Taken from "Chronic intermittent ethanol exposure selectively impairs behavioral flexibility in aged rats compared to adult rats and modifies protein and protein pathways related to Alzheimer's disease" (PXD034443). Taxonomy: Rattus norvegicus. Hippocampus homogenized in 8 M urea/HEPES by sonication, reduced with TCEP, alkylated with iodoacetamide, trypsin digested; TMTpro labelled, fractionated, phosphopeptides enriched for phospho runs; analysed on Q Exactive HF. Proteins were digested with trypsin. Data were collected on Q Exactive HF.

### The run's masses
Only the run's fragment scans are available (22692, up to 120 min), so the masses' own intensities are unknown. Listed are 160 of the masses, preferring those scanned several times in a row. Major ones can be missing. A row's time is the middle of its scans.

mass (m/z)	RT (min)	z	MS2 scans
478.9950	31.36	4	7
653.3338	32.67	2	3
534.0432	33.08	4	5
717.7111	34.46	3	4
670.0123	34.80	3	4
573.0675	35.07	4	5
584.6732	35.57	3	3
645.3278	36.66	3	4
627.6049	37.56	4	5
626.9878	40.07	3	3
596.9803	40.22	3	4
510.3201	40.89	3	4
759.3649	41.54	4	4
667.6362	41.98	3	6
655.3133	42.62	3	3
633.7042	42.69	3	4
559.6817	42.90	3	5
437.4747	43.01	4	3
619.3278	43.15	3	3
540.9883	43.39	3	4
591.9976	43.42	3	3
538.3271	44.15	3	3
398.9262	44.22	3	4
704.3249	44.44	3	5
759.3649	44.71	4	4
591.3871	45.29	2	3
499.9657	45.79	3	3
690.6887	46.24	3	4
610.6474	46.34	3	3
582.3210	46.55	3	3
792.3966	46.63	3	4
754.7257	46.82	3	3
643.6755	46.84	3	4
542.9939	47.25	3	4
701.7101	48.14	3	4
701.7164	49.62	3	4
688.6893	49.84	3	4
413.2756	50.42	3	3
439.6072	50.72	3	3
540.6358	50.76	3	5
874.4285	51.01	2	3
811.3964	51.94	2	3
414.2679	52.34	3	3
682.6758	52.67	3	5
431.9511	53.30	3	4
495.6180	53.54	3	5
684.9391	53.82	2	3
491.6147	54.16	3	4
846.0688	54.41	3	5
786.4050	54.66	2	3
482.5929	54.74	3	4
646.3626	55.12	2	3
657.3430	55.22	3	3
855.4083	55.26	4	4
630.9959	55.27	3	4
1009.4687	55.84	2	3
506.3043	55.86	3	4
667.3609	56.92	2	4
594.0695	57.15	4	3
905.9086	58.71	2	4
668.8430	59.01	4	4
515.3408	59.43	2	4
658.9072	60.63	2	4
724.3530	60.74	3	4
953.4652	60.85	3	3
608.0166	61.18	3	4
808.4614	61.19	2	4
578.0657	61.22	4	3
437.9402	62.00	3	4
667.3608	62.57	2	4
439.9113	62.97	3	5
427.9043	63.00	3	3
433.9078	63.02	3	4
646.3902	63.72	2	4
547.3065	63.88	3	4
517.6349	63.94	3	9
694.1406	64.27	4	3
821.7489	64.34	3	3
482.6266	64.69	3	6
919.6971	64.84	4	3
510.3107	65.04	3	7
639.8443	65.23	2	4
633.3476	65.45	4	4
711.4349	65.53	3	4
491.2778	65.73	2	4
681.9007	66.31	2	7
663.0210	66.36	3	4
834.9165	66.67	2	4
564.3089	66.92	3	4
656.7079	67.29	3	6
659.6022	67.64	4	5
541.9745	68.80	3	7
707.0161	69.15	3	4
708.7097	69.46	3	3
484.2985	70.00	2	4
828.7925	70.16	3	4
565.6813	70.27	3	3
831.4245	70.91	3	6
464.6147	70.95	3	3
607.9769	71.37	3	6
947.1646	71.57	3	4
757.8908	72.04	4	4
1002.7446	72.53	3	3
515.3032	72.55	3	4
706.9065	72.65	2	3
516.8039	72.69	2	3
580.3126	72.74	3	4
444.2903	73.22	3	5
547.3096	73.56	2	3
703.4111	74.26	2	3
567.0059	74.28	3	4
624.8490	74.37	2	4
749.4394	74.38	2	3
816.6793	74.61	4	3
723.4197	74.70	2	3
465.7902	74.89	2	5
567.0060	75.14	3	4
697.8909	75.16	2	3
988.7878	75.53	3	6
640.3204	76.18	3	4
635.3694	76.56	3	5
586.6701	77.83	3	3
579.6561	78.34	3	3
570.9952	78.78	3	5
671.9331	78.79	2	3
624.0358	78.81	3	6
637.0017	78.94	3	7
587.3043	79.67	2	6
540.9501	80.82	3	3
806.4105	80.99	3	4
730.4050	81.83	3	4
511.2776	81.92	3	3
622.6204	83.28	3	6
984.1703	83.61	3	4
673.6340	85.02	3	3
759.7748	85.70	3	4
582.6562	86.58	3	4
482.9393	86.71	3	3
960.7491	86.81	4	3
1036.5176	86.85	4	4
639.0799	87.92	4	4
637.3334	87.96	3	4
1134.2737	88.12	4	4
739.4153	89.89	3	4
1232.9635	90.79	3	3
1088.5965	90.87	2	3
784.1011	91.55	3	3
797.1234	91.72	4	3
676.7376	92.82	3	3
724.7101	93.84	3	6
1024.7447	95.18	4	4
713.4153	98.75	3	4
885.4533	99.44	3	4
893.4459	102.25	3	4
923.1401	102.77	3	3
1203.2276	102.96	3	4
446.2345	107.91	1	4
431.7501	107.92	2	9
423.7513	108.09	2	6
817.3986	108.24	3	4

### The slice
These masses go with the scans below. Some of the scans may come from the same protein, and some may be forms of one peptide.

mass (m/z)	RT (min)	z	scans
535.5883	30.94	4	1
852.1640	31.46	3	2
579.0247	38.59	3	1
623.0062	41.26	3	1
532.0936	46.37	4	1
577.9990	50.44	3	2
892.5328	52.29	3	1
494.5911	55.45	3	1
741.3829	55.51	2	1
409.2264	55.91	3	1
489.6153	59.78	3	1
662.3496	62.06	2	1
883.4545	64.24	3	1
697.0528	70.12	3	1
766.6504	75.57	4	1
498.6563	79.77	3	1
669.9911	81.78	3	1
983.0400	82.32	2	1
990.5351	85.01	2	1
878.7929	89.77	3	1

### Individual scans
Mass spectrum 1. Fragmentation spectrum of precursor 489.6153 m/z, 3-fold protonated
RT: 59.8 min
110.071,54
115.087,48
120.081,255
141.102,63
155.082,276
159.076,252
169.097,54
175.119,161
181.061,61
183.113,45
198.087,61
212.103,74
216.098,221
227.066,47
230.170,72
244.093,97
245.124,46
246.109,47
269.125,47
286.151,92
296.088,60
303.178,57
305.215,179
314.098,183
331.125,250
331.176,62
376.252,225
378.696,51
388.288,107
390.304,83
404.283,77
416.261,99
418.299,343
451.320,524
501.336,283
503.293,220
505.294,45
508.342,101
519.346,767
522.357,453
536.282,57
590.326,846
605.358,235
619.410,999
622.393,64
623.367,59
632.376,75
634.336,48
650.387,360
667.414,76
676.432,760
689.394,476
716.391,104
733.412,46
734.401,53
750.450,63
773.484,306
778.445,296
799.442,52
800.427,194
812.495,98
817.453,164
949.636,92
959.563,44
Best match: (+304.21)-LTMQVSSLQR - confident
Source protein: Protein DEK (Dek, Q6AXS3)
Peak annotations: 175.119 is y1 | 303.178 is y2 | 416.261 is y3 | 503.293 is y4 | 590.326 is y5 | 689.394 is y6 | 817.453 is y7 | 418.299 is b1 | 519.346 is b2 | 650.387 is b3 | 778.445 is b4 | 286.151 is y2-NH3 | 799.442 is y7-H2O | 800.427 is y7-NH3 | 501.336 is b2-H2O | 632.376 is b3-H2O | 390.304 is a1 | 622.393 is a3 | 750.450 is a4 | 305.215 is cleaved tag

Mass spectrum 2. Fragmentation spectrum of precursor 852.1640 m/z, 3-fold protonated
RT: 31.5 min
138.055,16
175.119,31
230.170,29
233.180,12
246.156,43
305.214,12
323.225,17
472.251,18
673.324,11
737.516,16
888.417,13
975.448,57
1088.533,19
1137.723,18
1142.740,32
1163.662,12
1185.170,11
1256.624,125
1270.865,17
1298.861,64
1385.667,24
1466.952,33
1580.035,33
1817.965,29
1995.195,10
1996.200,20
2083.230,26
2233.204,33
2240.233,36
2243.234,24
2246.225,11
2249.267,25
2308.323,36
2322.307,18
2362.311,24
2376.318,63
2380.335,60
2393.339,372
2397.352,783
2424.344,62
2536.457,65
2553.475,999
Best match: (+304.21)-K(+304.21)K(+304.21)EPAISSQNSPEAR - confident
Source protein: Transcription elongation factor A protein 1 (Tcea1, Q4KLL0)
Peak annotations: 175.119 is y1 | 246.156 is y2 | 472.251 is y4 | 673.324 is y6 | 888.417 is y8 | 975.448 is y9 | 1088.533 is y10 | 1256.624 is y12 | 1385.667 is y13 | 1817.965 is y14 | 737.516 is b1 | 1298.861 is b3 | 1466.952 is b5 | 1580.035 is b6 | 1996.200 is b10 | 2083.230 is b11 | 1270.865 is a3 | 305.214 is cleaved tag

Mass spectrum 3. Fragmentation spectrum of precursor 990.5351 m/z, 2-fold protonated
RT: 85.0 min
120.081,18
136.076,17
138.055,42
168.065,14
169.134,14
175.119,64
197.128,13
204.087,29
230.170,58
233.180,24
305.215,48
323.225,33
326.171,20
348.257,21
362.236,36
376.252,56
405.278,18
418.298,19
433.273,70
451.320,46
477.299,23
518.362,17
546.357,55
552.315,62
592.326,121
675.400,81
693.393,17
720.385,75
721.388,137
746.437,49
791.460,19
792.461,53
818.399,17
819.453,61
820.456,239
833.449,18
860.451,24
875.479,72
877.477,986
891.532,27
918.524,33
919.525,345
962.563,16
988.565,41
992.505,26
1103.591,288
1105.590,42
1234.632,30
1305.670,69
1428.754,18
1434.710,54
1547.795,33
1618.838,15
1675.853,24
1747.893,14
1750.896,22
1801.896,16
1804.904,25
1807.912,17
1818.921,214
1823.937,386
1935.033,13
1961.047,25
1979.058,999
Best match: (+304.21)-GAIEAELDPVEYTLR - confident
Source protein: Ribonuclease P protein subunit p20 (Pop7, D3ZQJ2)
Peak annotations: 175.119 is y1 | 552.315 is y4 | 877.477 is y7 | 992.505 is y8 | 1105.590 is y9 | 1234.632 is y10 | 1305.670 is y11 | 1434.710 is y12 | 1547.795 is y13 | 1618.838 is y14 | 362.236 is b1 | 433.273 is b2 | 546.357 is b3 | 675.400 is b4 | 746.437 is b5 | 875.479 is b6 | 988.565 is b7 | 1103.591 is b8 | 1428.754 is b11 | 860.451 is y7-NH3 | 405.278 is a2 | 518.362 is a3 | 326.171 is int(LDP) | 136.076 is immonium Y | 305.215 is cleaved tag

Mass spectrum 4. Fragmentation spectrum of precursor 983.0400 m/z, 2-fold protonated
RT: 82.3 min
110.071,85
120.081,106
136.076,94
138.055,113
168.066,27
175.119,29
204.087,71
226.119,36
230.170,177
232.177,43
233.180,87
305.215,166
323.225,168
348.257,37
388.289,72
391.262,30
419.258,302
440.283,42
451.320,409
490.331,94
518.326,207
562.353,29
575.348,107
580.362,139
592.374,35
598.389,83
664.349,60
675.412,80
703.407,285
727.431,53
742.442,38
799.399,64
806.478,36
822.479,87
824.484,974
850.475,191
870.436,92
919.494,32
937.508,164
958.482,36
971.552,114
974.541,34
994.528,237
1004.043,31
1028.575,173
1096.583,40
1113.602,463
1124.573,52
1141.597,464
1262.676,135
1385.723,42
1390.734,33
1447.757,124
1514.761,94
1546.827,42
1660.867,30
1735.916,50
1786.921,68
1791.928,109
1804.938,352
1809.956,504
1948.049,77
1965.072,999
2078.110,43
Best match: (+304.21)-NVGQFSGFPFEK(+304.21) - confident
Source protein: Protein DEK (Dek, Q6AXS3)
Peak annotations: 451.320 is y1 | 580.362 is y2 | 727.431 is y3 | 824.484 is y4 | 971.552 is y5 | 1028.575 is y6 | 1262.676 is y8 | 1390.734 is y9 | 1447.757 is y10 | 1546.827 is y11 | 419.258 is b1 | 518.326 is b2 | 575.348 is b3 | 703.407 is b4 | 850.475 is b5 | 937.508 is b6 | 994.528 is b7 | 1141.597 is b8 | 1385.723 is b10 | 1514.761 is b11 | 562.353 is y2-H2O | 806.478 is y4-H2O | 919.494 is b6-H2O | 1124.573 is b8-NH3 | 391.262 is a1 | 490.331 is a2 | 675.412 is a4 | 822.479 is a5 | 1113.602 is a8 | 1965.072 is prec | 120.081 is immonium F | 305.215 is cleaved tag

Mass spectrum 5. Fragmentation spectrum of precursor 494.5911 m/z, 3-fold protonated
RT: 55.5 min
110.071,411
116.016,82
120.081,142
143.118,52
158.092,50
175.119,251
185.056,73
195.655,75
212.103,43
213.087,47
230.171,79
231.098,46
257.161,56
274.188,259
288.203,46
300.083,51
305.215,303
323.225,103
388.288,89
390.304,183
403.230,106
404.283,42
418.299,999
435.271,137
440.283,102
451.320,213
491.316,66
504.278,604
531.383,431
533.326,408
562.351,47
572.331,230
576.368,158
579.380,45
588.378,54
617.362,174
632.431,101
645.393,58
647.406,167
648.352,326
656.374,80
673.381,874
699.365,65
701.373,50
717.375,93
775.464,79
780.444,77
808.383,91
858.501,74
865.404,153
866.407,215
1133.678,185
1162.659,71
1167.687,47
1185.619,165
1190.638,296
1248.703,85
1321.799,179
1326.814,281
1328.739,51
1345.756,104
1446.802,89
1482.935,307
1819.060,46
Best match: (+304.21)-LDDC(+57.02)GLTEVR - confident
Source protein: Ribonuclease inhibitor (Rnh1, P29315)
Peak annotations: 175.119 is y1 | 274.188 is y2 | 403.230 is y3 | 504.278 is y4 | 617.362 is y5 | 418.299 is b1 | 533.326 is b2 | 648.352 is b3 | 808.383 is b4 | 865.404 is b5 | 158.092 is y1-NH3 | 257.161 is y2-NH3 | 656.374 is y6-H2O | 390.304 is a1 | 305.215 is cleaved tag

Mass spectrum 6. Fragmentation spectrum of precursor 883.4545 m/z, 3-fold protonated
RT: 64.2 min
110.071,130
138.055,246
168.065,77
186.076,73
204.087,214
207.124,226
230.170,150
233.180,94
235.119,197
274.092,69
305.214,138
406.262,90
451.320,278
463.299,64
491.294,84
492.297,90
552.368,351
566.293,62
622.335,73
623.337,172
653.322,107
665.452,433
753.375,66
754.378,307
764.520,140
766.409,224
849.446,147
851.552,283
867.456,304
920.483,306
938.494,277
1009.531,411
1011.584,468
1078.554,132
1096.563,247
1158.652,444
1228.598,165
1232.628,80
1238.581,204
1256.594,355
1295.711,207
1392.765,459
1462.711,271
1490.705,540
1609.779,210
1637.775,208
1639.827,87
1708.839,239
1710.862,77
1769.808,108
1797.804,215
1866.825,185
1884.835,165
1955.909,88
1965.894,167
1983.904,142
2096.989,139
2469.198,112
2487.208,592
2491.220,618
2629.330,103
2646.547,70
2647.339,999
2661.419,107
Best match: (+304.21)-TC(+57.02)SLTAASC(+57.02)PHFC(+57.02)SVLTK(+304.21) - confident
Source protein: Ribonuclease inhibitor (Rnh1, P29315)
Peak annotations: 451.320 is y1 | 552.368 is y2 | 665.452 is y3 | 764.520 is y4 | 851.552 is y5 | 1011.584 is y6 | 1158.652 is y7 | 1295.711 is y8 | 1392.765 is y9 | 1639.827 is y11 | 1710.862 is y12 | 406.262 is b1 | 566.293 is b2 | 653.322 is b3 | 766.409 is b4 | 867.456 is b5 | 938.494 is b6 | 1009.531 is b7 | 1096.563 is b8 | 1256.594 is b9 | 1490.705 is b11 | 1637.775 is b12 | 1797.804 is b13 | 1884.835 is b14 | 1983.904 is b15 | 2096.989 is b16 | 849.446 is b5-H2O | 920.483 is b6-H2O | 1078.554 is b8-H2O | 1238.581 is b9-H2O | 1866.825 is b14-H2O | 1965.894 is b15-H2O | 1228.598 is a9 | 1462.711 is a11 | 1609.779 is a12 | 1769.808 is a13 | 1955.909 is a15 | 207.124 is int(PH-CO) | 235.119 is int(PH) | 110.071 is immonium H | 305.214 is cleaved tag

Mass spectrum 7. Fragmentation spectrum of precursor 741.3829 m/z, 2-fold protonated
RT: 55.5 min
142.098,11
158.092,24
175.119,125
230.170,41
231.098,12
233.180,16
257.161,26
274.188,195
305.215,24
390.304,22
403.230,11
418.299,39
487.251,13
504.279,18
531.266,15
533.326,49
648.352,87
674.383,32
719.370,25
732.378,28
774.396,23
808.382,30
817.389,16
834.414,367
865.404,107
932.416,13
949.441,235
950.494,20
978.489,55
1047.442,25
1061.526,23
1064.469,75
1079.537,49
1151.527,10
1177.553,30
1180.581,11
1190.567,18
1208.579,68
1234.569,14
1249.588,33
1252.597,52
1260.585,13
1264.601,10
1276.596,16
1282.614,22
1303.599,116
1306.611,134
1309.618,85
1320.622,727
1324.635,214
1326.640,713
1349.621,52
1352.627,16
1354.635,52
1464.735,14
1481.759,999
The same neutral mass as scan 5, at another charge and at about the same time. Shared peaks include scan 5's b2, b3, b4, b5, y1, y2, y3 and y4.
Best match: (+304.21)-LDDC(+57.02)GLTEVR - confident
Source protein: Ribonuclease inhibitor (Rnh1, P29315)
Peak annotations: 175.119 is y1 | 274.188 is y2 | 403.230 is y3 | 504.279 is y4 | 674.383 is y6 | 834.414 is y7 | 949.441 is y8 | 1064.469 is y9 | 418.299 is b1 | 533.326 is b2 | 648.352 is b3 | 808.382 is b4 | 865.404 is b5 | 978.489 is b6 | 1079.537 is b7 | 1208.579 is b8 | 158.092 is y1-NH3 | 257.161 is y2-NH3 | 487.251 is y4-NH3 | 817.389 is y7-NH3 | 932.416 is y8-NH3 | 1047.442 is y9-NH3 | 1061.526 is b7-H2O | 1190.567 is b8-H2O | 390.304 is a1 | 950.494 is a6 | 1180.581 is a8 | 732.378 is prec-H2O(2+) | 1481.759 is prec | 305.215 is cleaved tag

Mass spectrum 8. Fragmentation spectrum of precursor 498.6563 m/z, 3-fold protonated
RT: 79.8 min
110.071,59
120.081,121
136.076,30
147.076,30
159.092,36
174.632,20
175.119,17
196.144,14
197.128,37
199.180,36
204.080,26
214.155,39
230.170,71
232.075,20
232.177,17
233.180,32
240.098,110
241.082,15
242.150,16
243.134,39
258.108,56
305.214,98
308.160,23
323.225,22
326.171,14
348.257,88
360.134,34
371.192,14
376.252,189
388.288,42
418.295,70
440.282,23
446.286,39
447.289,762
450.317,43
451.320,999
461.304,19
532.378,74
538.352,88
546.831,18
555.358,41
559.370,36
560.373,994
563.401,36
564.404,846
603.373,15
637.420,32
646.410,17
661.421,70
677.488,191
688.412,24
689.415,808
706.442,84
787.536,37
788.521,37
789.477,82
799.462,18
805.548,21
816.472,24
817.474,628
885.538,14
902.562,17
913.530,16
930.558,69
Best match: (+304.21)-AALEQLLK(+304.21) - confident
Source protein: Symplekin scaffold protein (Sympk, A0A0G2K1E5)
Peak annotations: 451.320 is y1 | 564.404 is y2 | 677.488 is y3 | 805.548 is y4 | 376.252 is b1 | 447.289 is b2 | 560.373 is b3 | 689.415 is b4 | 817.474 is b5 | 930.558 is b6 | 787.536 is y4-H2O | 788.521 is y4-NH3 | 799.462 is b5-H2O | 913.530 is b6-NH3 | 348.257 is a1 | 532.378 is a3 | 661.421 is a4 | 789.477 is a5 | 902.562 is a6 | 214.155 is int(QL-CO) | 240.098 is int(EQ-H2O) | 242.150 is int(QL) | 243.134 is int(LE) | 258.108 is int(EQ) | 371.192 is int(LEQ) | 305.214 is cleaved tag

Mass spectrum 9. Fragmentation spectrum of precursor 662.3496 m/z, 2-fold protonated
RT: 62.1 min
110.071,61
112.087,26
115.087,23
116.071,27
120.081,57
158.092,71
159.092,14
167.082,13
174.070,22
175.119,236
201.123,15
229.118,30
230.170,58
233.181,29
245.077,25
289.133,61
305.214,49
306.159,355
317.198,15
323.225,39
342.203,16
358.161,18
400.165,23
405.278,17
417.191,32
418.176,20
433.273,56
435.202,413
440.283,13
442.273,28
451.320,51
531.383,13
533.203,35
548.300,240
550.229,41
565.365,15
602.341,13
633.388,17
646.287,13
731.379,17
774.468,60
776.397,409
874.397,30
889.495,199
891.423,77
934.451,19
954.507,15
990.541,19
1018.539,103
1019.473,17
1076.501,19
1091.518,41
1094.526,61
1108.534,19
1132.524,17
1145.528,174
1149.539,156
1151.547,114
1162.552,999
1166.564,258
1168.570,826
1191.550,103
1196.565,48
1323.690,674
Best match: (+304.21)-QDILDEMR - confident
Source protein: ENAH, actin regulator (Enah, A0A8I6GMP8)
Peak annotations: 175.119 is y1 | 306.159 is y2 | 435.202 is y3 | 550.229 is y4 | 776.397 is y6 | 891.423 is y7 | 433.273 is b1 | 548.300 is b2 | 774.468 is b4 | 889.495 is b5 | 1018.539 is b6 | 158.092 is y1-NH3 | 289.133 is y2-NH3 | 417.191 is y3-H2O | 418.176 is y3-NH3 | 533.203 is y4-NH3 | 646.287 is y5-NH3 | 874.397 is y7-NH3 | 405.278 is a1 | 633.388 is a3 | 990.541 is a6 | 1323.690 is prec | 342.203 is int(DIL) | 358.161 is int(LDE) | 112.087 is immonium R-NH3 | 305.214 is cleaved tag

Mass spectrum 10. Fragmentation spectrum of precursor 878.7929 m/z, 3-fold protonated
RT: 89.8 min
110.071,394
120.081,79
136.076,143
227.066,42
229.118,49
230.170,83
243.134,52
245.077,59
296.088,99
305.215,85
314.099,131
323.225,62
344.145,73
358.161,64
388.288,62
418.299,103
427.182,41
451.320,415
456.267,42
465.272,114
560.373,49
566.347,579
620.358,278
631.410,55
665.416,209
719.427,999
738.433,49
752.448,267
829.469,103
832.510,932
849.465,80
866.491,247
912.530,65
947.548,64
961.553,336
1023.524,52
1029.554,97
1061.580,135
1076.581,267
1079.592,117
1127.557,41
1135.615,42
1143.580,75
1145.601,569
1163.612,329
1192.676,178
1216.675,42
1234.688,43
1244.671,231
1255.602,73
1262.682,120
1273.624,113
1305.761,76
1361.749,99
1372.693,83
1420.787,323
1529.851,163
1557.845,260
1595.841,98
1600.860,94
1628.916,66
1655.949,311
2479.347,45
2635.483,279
Best match: (+304.21)-ISDVIEDSVVEDYNSVDK(+304.21) - confident
Source protein: Pogo transposable element derived with ZNF domain (Pogz, A0ABK0LDR4)
Peak annotations: 451.320 is y1 | 566.347 is y2 | 665.416 is y3 | 752.448 is y4 | 866.491 is y5 | 1029.554 is y6 | 1273.624 is y8 | 1372.693 is y9 | 418.299 is b1 | 620.358 is b3 | 719.427 is b4 | 832.510 is b5 | 961.553 is b6 | 1076.581 is b7 | 1163.612 is b8 | 1262.682 is b9 | 1361.749 is b10 | 849.465 is y5-NH3 | 1127.557 is y7-NH3 | 1255.602 is y8-H2O | 1145.601 is b8-H2O | 1244.671 is b9-H2O | 1135.615 is a8 | 1234.688 is a9 | 227.066 is int(ED-H2O) | 229.118 is int(VE) | 243.134 is int(IE) | 245.077 is int(ED) | 344.145 is int(VED) | 358.161 is int(IED) | 136.076 is immonium Y | 305.215 is cleaved tag

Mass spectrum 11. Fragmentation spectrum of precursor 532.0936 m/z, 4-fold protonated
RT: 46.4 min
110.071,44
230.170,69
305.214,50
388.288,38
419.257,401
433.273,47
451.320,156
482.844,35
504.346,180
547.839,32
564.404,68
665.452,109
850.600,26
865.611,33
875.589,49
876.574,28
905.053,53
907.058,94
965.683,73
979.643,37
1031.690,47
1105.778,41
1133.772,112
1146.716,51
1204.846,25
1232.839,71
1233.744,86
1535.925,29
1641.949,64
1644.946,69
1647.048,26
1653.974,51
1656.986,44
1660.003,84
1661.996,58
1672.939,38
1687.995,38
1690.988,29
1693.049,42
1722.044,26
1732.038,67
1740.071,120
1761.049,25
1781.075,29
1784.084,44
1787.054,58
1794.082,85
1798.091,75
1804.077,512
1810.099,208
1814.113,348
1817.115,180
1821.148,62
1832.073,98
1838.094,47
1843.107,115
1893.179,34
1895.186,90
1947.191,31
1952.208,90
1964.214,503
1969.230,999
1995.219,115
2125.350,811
Best match: (+304.21)-IK(+304.21)EDRPITIK(+304.21) - probable
Source protein: Vacuolar protein sorting-associated protein 28 homolog (Vps28, B5DEN9)
Peak annotations: 451.320 is y1 | 564.404 is y2 | 665.452 is y3 | 875.589 is y5 | 1031.690 is y6 | 1146.716 is y7 | 850.600 is b2 | 979.643 is b3 | 547.839 is b4(2+) | 1233.744 is b5-NH3 | 2125.350 is prec | 305.214 is cleaved tag

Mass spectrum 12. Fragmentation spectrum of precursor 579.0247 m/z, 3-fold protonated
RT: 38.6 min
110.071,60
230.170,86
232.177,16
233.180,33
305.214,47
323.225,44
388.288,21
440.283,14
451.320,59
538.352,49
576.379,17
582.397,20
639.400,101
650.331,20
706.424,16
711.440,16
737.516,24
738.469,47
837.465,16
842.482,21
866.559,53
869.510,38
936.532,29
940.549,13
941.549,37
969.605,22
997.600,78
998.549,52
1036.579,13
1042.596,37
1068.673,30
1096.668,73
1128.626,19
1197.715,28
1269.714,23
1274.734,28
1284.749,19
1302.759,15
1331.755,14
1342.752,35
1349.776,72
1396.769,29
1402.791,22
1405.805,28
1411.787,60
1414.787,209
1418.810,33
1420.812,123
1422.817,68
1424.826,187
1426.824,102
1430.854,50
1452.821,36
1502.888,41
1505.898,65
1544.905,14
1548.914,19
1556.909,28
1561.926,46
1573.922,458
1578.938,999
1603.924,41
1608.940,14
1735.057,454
Best match: (+304.21)-K(+304.21)EMVTSK(+304.21) - probable
Source protein: EH-domain containing 4 (Ehd4, Q8R3Z7)
Peak annotations: 451.320 is y1 | 538.352 is y2 | 639.400 is y3 | 738.469 is y4 | 869.510 is y5 | 998.549 is y6 | 737.516 is b1 | 866.559 is b2 | 997.600 is b3 | 1096.668 is b4 | 1197.715 is b5 | 1284.749 is b6 | 969.605 is a3 | 1068.673 is a4 | 1735.057 is prec | 305.214 is cleaved tag

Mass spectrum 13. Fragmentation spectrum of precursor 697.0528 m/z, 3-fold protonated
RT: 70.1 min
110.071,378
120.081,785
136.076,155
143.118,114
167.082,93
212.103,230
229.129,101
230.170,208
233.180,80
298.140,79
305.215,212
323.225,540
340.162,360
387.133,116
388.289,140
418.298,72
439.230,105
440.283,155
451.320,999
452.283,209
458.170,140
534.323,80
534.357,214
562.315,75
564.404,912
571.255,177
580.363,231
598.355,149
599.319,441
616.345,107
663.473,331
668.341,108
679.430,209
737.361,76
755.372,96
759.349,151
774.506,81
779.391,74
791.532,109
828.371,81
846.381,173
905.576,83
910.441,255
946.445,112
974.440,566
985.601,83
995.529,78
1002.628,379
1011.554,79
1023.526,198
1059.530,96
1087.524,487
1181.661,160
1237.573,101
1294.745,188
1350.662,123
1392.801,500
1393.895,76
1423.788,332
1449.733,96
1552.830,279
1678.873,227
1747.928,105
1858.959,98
Best match: (+304.21)-FM(+15.99)C(+57.02)SQLPNQVLK(+304.21) - confident
Source protein: EH-domain containing 4 (Ehd4, Q8R3Z7)
Peak annotations: 451.320 is y1 | 564.404 is y2 | 663.473 is y3 | 791.532 is y4 | 905.576 is y5 | 1002.628 is y6 | 452.283 is b1 | 599.319 is b2 | 759.349 is b3 | 846.381 is b4 | 974.440 is b5 | 1087.524 is b6 | 774.506 is y4-NH3 | 985.601 is y6-NH3 | 828.371 is b4-H2O | 910.441 is b5-CH4SO | 1023.526 is b6-CH4SO | 946.445 is a5 | 1059.530 is a6 | 212.103 is int(PN) | 340.162 is int(PNQ) | 439.230 is int(PNQV) | 120.081 is immonium F | 305.215 is cleaved tag

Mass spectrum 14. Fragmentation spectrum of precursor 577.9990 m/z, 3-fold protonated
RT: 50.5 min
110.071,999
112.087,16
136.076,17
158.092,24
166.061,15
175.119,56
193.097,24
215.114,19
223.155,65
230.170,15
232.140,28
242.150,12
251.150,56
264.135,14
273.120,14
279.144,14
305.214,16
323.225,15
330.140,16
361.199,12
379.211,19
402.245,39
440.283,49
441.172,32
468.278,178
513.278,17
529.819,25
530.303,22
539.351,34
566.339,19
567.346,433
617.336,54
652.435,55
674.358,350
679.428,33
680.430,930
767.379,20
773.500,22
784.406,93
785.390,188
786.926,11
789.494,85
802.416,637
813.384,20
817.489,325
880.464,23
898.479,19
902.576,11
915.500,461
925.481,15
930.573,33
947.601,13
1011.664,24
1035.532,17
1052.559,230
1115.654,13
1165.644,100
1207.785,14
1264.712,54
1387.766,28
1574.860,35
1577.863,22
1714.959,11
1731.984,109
Best match: (+304.21)-YVLHIQGSQGIGR - confident
Source protein: Sodium-dependent proline transporter (Slc6a7, P28573)
Peak annotations: 175.119 is y1 | 232.140 is y2 | 402.245 is y4 | 530.303 is y5 | 617.336 is y6 | 674.358 is y7 | 802.416 is y8 | 915.500 is y9 | 1052.559 is y10 | 1165.644 is y11 | 1264.712 is y12 | 468.278 is b1 | 567.346 is b2 | 680.430 is b3 | 817.489 is b4 | 930.573 is b5 | 529.819 is b6(2+) | 1115.654 is b7 | 1387.766 is b10 | 158.092 is y1-NH3 | 215.114 is y2-NH3 | 513.278 is y5-NH3 | 784.406 is y8-H2O | 785.390 is y8-NH3 | 898.479 is y9-NH3 | 1035.532 is y10-NH3 | 440.283 is a1 | 539.351 is a2 | 652.435 is a3 | 789.494 is a4 | 902.576 is a5 | 1731.984 is prec | 223.155 is int(LH-CO) | 242.150 is int(IQ) | 251.150 is int(LH) | 273.120 is int(QGS) | 330.140 is int(GSQG) | 379.211 is int(HIQ) | 110.071 is immonium H | 112.087 is immonium R-NH3 | 136.076 is immonium Y | 305.214 is cleaved tag

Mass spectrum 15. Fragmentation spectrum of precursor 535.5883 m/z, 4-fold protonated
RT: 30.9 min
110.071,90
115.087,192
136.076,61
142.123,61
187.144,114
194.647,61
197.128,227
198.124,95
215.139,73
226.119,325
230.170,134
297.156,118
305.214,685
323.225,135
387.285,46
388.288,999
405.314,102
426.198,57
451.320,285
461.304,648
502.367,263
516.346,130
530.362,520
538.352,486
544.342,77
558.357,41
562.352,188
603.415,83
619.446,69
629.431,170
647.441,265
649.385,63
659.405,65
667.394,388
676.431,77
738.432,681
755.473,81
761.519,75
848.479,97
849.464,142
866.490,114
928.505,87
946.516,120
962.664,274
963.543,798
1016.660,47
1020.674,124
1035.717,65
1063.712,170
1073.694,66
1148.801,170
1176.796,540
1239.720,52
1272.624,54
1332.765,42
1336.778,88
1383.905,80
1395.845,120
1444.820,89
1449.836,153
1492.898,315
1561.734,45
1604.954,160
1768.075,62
Best match: LTK(+304.21)PK(+304.21)PQAESK(+304.21) - confident
Source protein: Pleiotrophin (Ptn, P63090)
Peak annotations: 451.320 is y1 | 538.352 is y2 | 667.394 is y3 | 738.432 is y4 | 866.490 is y5 | 963.543 is y6 | 1395.845 is y7 | 1492.898 is y8 | 215.139 is b2 | 647.441 is b3 | 1176.796 is b5 | 649.385 is y3-H2O | 848.479 is y5-H2O | 849.464 is y5-NH3 | 946.516 is y6-NH3 | 197.128 is b2-H2O | 629.431 is b3-H2O | 1383.905 is b7-H2O | 187.144 is a2 | 619.446 is a3 | 1148.801 is a5 | 198.124 is int(PQ-CO) | 226.119 is int(PQ) | 297.156 is int(PQA) | 426.198 is int(PQAE) | 502.367 is int(K(+304.21)P-CO) | 530.362 is int(K(+304.21)P) | 755.473 is int(PK(+304.21)PQ) | 962.664 is int(K(+304.21)PK(+304.21)) | 1063.712 is int(TK(+304.21)PK(+304.21)) | 305.214 is cleaved tag

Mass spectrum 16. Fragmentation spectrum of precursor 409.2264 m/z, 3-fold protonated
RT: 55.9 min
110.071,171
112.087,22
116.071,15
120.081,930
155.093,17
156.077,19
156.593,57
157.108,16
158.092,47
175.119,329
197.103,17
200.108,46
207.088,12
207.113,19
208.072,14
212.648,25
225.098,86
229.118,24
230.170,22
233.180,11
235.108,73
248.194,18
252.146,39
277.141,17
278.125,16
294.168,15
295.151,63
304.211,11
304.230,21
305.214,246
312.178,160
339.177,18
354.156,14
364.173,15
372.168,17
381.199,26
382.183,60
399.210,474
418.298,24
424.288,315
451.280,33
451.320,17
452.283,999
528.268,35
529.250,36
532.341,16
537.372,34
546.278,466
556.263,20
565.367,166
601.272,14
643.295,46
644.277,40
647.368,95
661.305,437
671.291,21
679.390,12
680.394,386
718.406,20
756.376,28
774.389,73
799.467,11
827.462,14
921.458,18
Best match: (+304.21)-FLDFSHR - confident
Source protein: SAFB-like transcription modulator (Sltm, A0A0G2K904)
Peak annotations: 175.119 is y1 | 312.178 is y2 | 156.593 is y2(2+) | 399.210 is y3 | 200.108 is y3(2+) | 546.278 is y4 | 661.305 is y5 | 774.389 is y6 | 452.283 is b1 | 565.367 is b2 | 680.394 is b3 | 827.462 is b4 | 157.108 is y1-H2O | 158.092 is y1-NH3 | 294.168 is y2-H2O | 295.151 is y2-NH3 | 381.199 is y3-H2O | 382.183 is y3-NH3 | 528.268 is y4-H2O | 529.250 is y4-NH3 | 643.295 is y5-H2O | 644.277 is y5-NH3 | 756.376 is y6-H2O | 424.288 is a1 | 537.372 is a2 | 799.467 is a4 | 197.103 is int(SH-CO) | 207.088 is int(SH-H2O) | 207.113 is int(FS-CO) | 225.098 is int(SH) | 229.118 is int(LD) | 235.108 is int(FS) | 354.156 is int(FSH-H2O) | 372.168 is int(FSH) | 110.071 is immonium H | 112.087 is immonium R-NH3 | 120.081 is immonium F | 305.214 is cleaved tag

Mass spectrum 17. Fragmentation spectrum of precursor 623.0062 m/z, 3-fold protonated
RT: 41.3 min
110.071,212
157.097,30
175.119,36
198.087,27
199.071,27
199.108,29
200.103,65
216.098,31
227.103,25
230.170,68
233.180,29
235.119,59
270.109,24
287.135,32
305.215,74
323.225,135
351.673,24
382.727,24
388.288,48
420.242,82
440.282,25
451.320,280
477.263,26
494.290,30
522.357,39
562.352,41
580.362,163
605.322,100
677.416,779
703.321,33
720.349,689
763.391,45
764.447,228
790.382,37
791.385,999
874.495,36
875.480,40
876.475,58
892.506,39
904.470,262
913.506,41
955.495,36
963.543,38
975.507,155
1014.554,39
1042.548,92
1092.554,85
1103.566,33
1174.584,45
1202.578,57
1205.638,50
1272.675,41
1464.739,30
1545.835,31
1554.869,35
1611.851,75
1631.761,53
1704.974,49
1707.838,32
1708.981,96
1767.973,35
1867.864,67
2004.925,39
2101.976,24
Best match: (+304.21)-DGQDAIAQSPEK(+304.21) - confident
Source protein: SAFB-like transcription modulator (Sltm, A0A0G2K904)
Peak annotations: 451.320 is y1 | 580.362 is y2 | 677.416 is y3 | 764.447 is y4 | 382.727 is y4(2+) | 892.506 is y5 | 963.543 is y6 | 420.242 is b1 | 477.263 is b2 | 605.322 is b3 | 720.349 is b4 | 791.385 is b5 | 904.470 is b6 | 975.507 is b7 | 1103.566 is b8 | 562.352 is y2-H2O | 874.495 is y5-H2O | 875.480 is y5-NH3 | 703.321 is b4-NH3 | 763.391 is a5 | 876.475 is a6 | 198.087 is int(QS-H2O) | 199.108 is int(PE-CO) | 200.103 is int(AQ) | 216.098 is int(QS) | 227.103 is int(PE) | 287.135 is int(AQS) | 305.215 is cleaved tag

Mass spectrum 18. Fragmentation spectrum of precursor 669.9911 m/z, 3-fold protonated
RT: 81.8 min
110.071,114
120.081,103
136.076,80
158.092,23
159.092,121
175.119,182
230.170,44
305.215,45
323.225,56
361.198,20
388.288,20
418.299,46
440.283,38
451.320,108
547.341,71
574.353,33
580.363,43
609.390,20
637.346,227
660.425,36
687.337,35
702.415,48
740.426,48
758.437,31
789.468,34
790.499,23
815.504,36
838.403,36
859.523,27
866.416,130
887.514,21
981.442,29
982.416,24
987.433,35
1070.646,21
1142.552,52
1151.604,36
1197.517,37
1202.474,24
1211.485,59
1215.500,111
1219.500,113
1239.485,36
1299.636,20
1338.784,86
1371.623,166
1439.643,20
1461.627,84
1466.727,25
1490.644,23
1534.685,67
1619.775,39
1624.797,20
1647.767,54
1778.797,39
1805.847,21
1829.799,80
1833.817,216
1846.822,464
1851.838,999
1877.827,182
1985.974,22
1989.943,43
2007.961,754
Best match: (+304.21)-IELESEDNDYLWR with a sodium ion in place of a proton (+21.982 Da); the site is not settled - probable
Source protein: Isoform 3 of Electrogenic sodium bicarbonate cotransporter 1 (Slc4a4, Q9JI66-3) (or a close relative)
Peak annotations: 175.119 is y1 | 361.198 is y2 | 637.346 is y4 | 866.416 is y6 | 981.442 is y7 | 1219.500 is y9 | 1461.627 is y11 | 418.299 is b1 | 547.341 is b2 | 660.425 is b3 | 789.468 is b4 | 1142.552 is b7 | 1371.623 is b9 | 1534.685 is b10 | 1647.767 is b11 | 158.092 is y1-NH3 | 1202.474 is y9-NH3 | 1619.775 is a11 | 2007.961 is prec | 136.076 is immonium Y | 159.092 is immonium W | 305.215 is cleaved tag

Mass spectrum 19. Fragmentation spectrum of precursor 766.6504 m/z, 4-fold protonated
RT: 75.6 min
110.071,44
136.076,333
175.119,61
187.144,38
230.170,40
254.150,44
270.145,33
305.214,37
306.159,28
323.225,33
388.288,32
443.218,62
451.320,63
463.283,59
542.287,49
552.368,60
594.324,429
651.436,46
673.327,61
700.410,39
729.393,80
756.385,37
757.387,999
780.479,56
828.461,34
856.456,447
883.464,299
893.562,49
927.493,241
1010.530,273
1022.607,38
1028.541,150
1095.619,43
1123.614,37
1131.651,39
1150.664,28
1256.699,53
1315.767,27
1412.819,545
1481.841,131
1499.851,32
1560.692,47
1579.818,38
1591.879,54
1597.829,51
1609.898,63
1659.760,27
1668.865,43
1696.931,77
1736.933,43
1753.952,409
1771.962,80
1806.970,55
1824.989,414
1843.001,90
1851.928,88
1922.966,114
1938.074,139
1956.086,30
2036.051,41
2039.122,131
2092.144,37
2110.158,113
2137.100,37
Best match: (+304.21)-TGMYVATLAGSQS(+79.97)PK(+304.21)PLMVHMR - probable; or (+304.21)-TGMYVATLAGS(+79.97)QSPK(+304.21)PLMVHMR - unlikely
Source protein: Sodium-dependent proline transporter (Slc6a7, P28573)
Peak annotations (top candidate): 175.119 is y1 | 306.159 is y2 | 443.218 is y3 | 542.287 is y4 | 673.327 is y5 | 883.464 is y7 | 1315.767 is y8 | 1412.819 is y9 | 1579.818 is y10 | 1851.928 is y13 | 1922.966 is y14 | 2036.051 is y15 | 2137.100 is y16 | 463.283 is b2 | 594.324 is b3 | 757.387 is b4 | 856.456 is b5 | 927.493 is b6 | 1028.541 is b7 | 1481.841 is y10-H3PO4 | 1609.898 is y11-H3PO4 | 1696.931 is y12-H3PO4 | 1753.952 is y13-H3PO4 | 1824.989 is y14-H3PO4 | 1938.074 is y15-H3PO4 | 2039.122 is y16-H3PO4 | 2110.158 is y17-H3PO4 | 1010.530 is b7-H2O | 1123.614 is b8-H2O | 729.393 is a4 | 828.461 is a5 | 110.071 is immonium H | 136.076 is immonium Y | 305.214 is cleaved tag

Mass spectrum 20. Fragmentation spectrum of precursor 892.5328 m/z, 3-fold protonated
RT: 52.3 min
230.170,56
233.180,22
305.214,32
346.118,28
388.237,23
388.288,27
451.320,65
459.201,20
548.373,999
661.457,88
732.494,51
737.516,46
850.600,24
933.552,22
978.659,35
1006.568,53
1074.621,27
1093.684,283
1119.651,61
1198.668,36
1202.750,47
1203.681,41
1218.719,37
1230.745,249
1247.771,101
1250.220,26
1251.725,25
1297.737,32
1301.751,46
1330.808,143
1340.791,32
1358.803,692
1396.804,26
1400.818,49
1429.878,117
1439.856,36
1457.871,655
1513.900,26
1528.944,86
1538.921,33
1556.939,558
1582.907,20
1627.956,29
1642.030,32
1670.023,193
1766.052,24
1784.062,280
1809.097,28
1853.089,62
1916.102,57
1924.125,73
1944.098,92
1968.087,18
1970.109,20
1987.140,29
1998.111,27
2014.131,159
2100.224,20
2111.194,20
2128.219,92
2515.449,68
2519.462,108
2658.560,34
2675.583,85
Best match: (+304.21)-K(+304.21)IQDHQVVINC(+57.02)AIPK(+304.21) - confident
Source protein: ENAH, actin regulator (Enah, A0A8I6GMP8)
Peak annotations: 451.320 is y1 | 548.373 is y2 | 661.457 is y3 | 732.494 is y4 | 1006.568 is y6 | 1119.651 is y7 | 1218.719 is y8 | 1582.907 is y11 | 737.516 is b1 | 850.600 is b2 | 978.659 is b3 | 1093.684 is b4 | 1230.745 is b5 | 1358.803 is b6 | 1457.871 is b7 | 1556.939 is b8 | 1670.023 is b9 | 1784.062 is b10 | 1944.098 is b11 | 2128.219 is b13 | 1340.791 is b6-H2O | 1439.856 is b7-H2O | 1538.921 is b8-H2O | 1766.052 is b10-H2O | 1998.111 is b12-NH3 | 2111.194 is b13-NH3 | 1202.750 is a5 | 1330.808 is a6 | 1429.878 is a7 | 1528.944 is a8 | 1642.030 is a9 | 1916.102 is a11 | 2100.224 is a13 | 2675.583 is prec | 346.118 is int(NC(+57.02)A) | 459.201 is int(INC(+57.02)A) | 305.214 is cleaved tag

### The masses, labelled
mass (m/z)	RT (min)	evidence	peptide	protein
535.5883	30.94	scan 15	LTK(+304.21)PK(+304.21)PQAESK(+304.21)	Ptn
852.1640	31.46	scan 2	(+304.21)-K(+304.21)K(+304.21)EPAISSQNSPEAR	Tcea1
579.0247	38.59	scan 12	(+304.21)-K(+304.21)EMVTSK(+304.21)	Ehd4
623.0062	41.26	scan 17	(+304.21)-DGQDAIAQSPEK(+304.21)	Sltm
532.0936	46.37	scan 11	(+304.21)-IK(+304.21)EDRPITIK(+304.21)	Vps28
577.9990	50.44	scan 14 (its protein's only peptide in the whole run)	(+304.21)-YVLHIQGSQGIGR	Slc6a7 (rests on one peptide)
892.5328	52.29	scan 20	(+304.21)-K(+304.21)IQDHQVVINC(+57.02)AIPK(+304.21)	Enah
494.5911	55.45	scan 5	(+304.21)-LDDC(+57.02)GLTEVR	Rnh1
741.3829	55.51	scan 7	(+304.21)-LDDC(+57.02)GLTEVR	Rnh1
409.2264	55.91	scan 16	(+304.21)-FLDFSHR	Sltm
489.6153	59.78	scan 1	(+304.21)-LTMQVSSLQR	Dek
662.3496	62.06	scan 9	(+304.21)-QDILDEMR	Enah
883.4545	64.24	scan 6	(+304.21)-TC(+57.02)SLTAASC(+57.02)PHFC(+57.02)SVLTK(+304.21)	Rnh1
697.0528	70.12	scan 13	(+304.21)-FM(+15.99)C(+57.02)SQLPNQVLK(+304.21)	Ehd4
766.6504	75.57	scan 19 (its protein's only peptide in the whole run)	(+304.21)-TGMYVATLAGSQS(+79.97)PK(+304.21)PLMVHMR (site uncertain)	Slc6a7 (rests on one peptide)
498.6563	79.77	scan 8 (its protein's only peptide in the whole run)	(+304.21)-AALEQLLK(+304.21)	Sympk (rests on one peptide)
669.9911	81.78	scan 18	(+304.21)-IELESEDNDYLWR with a sodium ion in place of a proton (+21.982 Da) (unlocalised)	Slc4a4 (or a close relative)
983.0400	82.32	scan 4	(+304.21)-NVGQFSGFPFEK(+304.21)	Dek
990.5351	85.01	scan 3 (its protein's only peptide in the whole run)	(+304.21)-GAIEAELDPVEYTLR	Pop7 (rests on one peptide)
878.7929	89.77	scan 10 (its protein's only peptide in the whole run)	(+304.21)-ISDVIEDSVVEDYNSVDK(+304.21)	Pogz (rests on one peptide)

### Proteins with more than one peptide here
- Scans 1 and 4: 2 peptides of Protein DEK (Dek, Q6AXS3). These scans cover residues 68-77 and 128-139 of its 378 residues.
- Scans 5, 6 and 7: 2 peptides of Ribonuclease inhibitor (Rnh1, P29315). These scans cover residues 30-39 and 317-334 of its 456 residues.
- Scans 9 and 20: 2 peptides of ENAH, actin regulator (Enah, A0A8I6GMP8). These scans cover residues 52-66 and 776-783 of its 807 residues.
- Scans 12 and 13: 2 peptides of EH-domain containing 4 (Ehd4, Q8R3Z7). These scans cover residues 147-158 and 480-486 of its 549 residues.
- Scans 14 and 19: 2 peptides of Sodium-dependent proline transporter (Slc6a7, P28573). These scans cover residues 197-209 and 588-609 of its 637 residues.
- Scans 16 and 17: 2 peptides of SAFB-like transcription modulator (Sltm, A0A0G2K904). These scans cover residues 283-294 and 768-774 of its 1034 residues.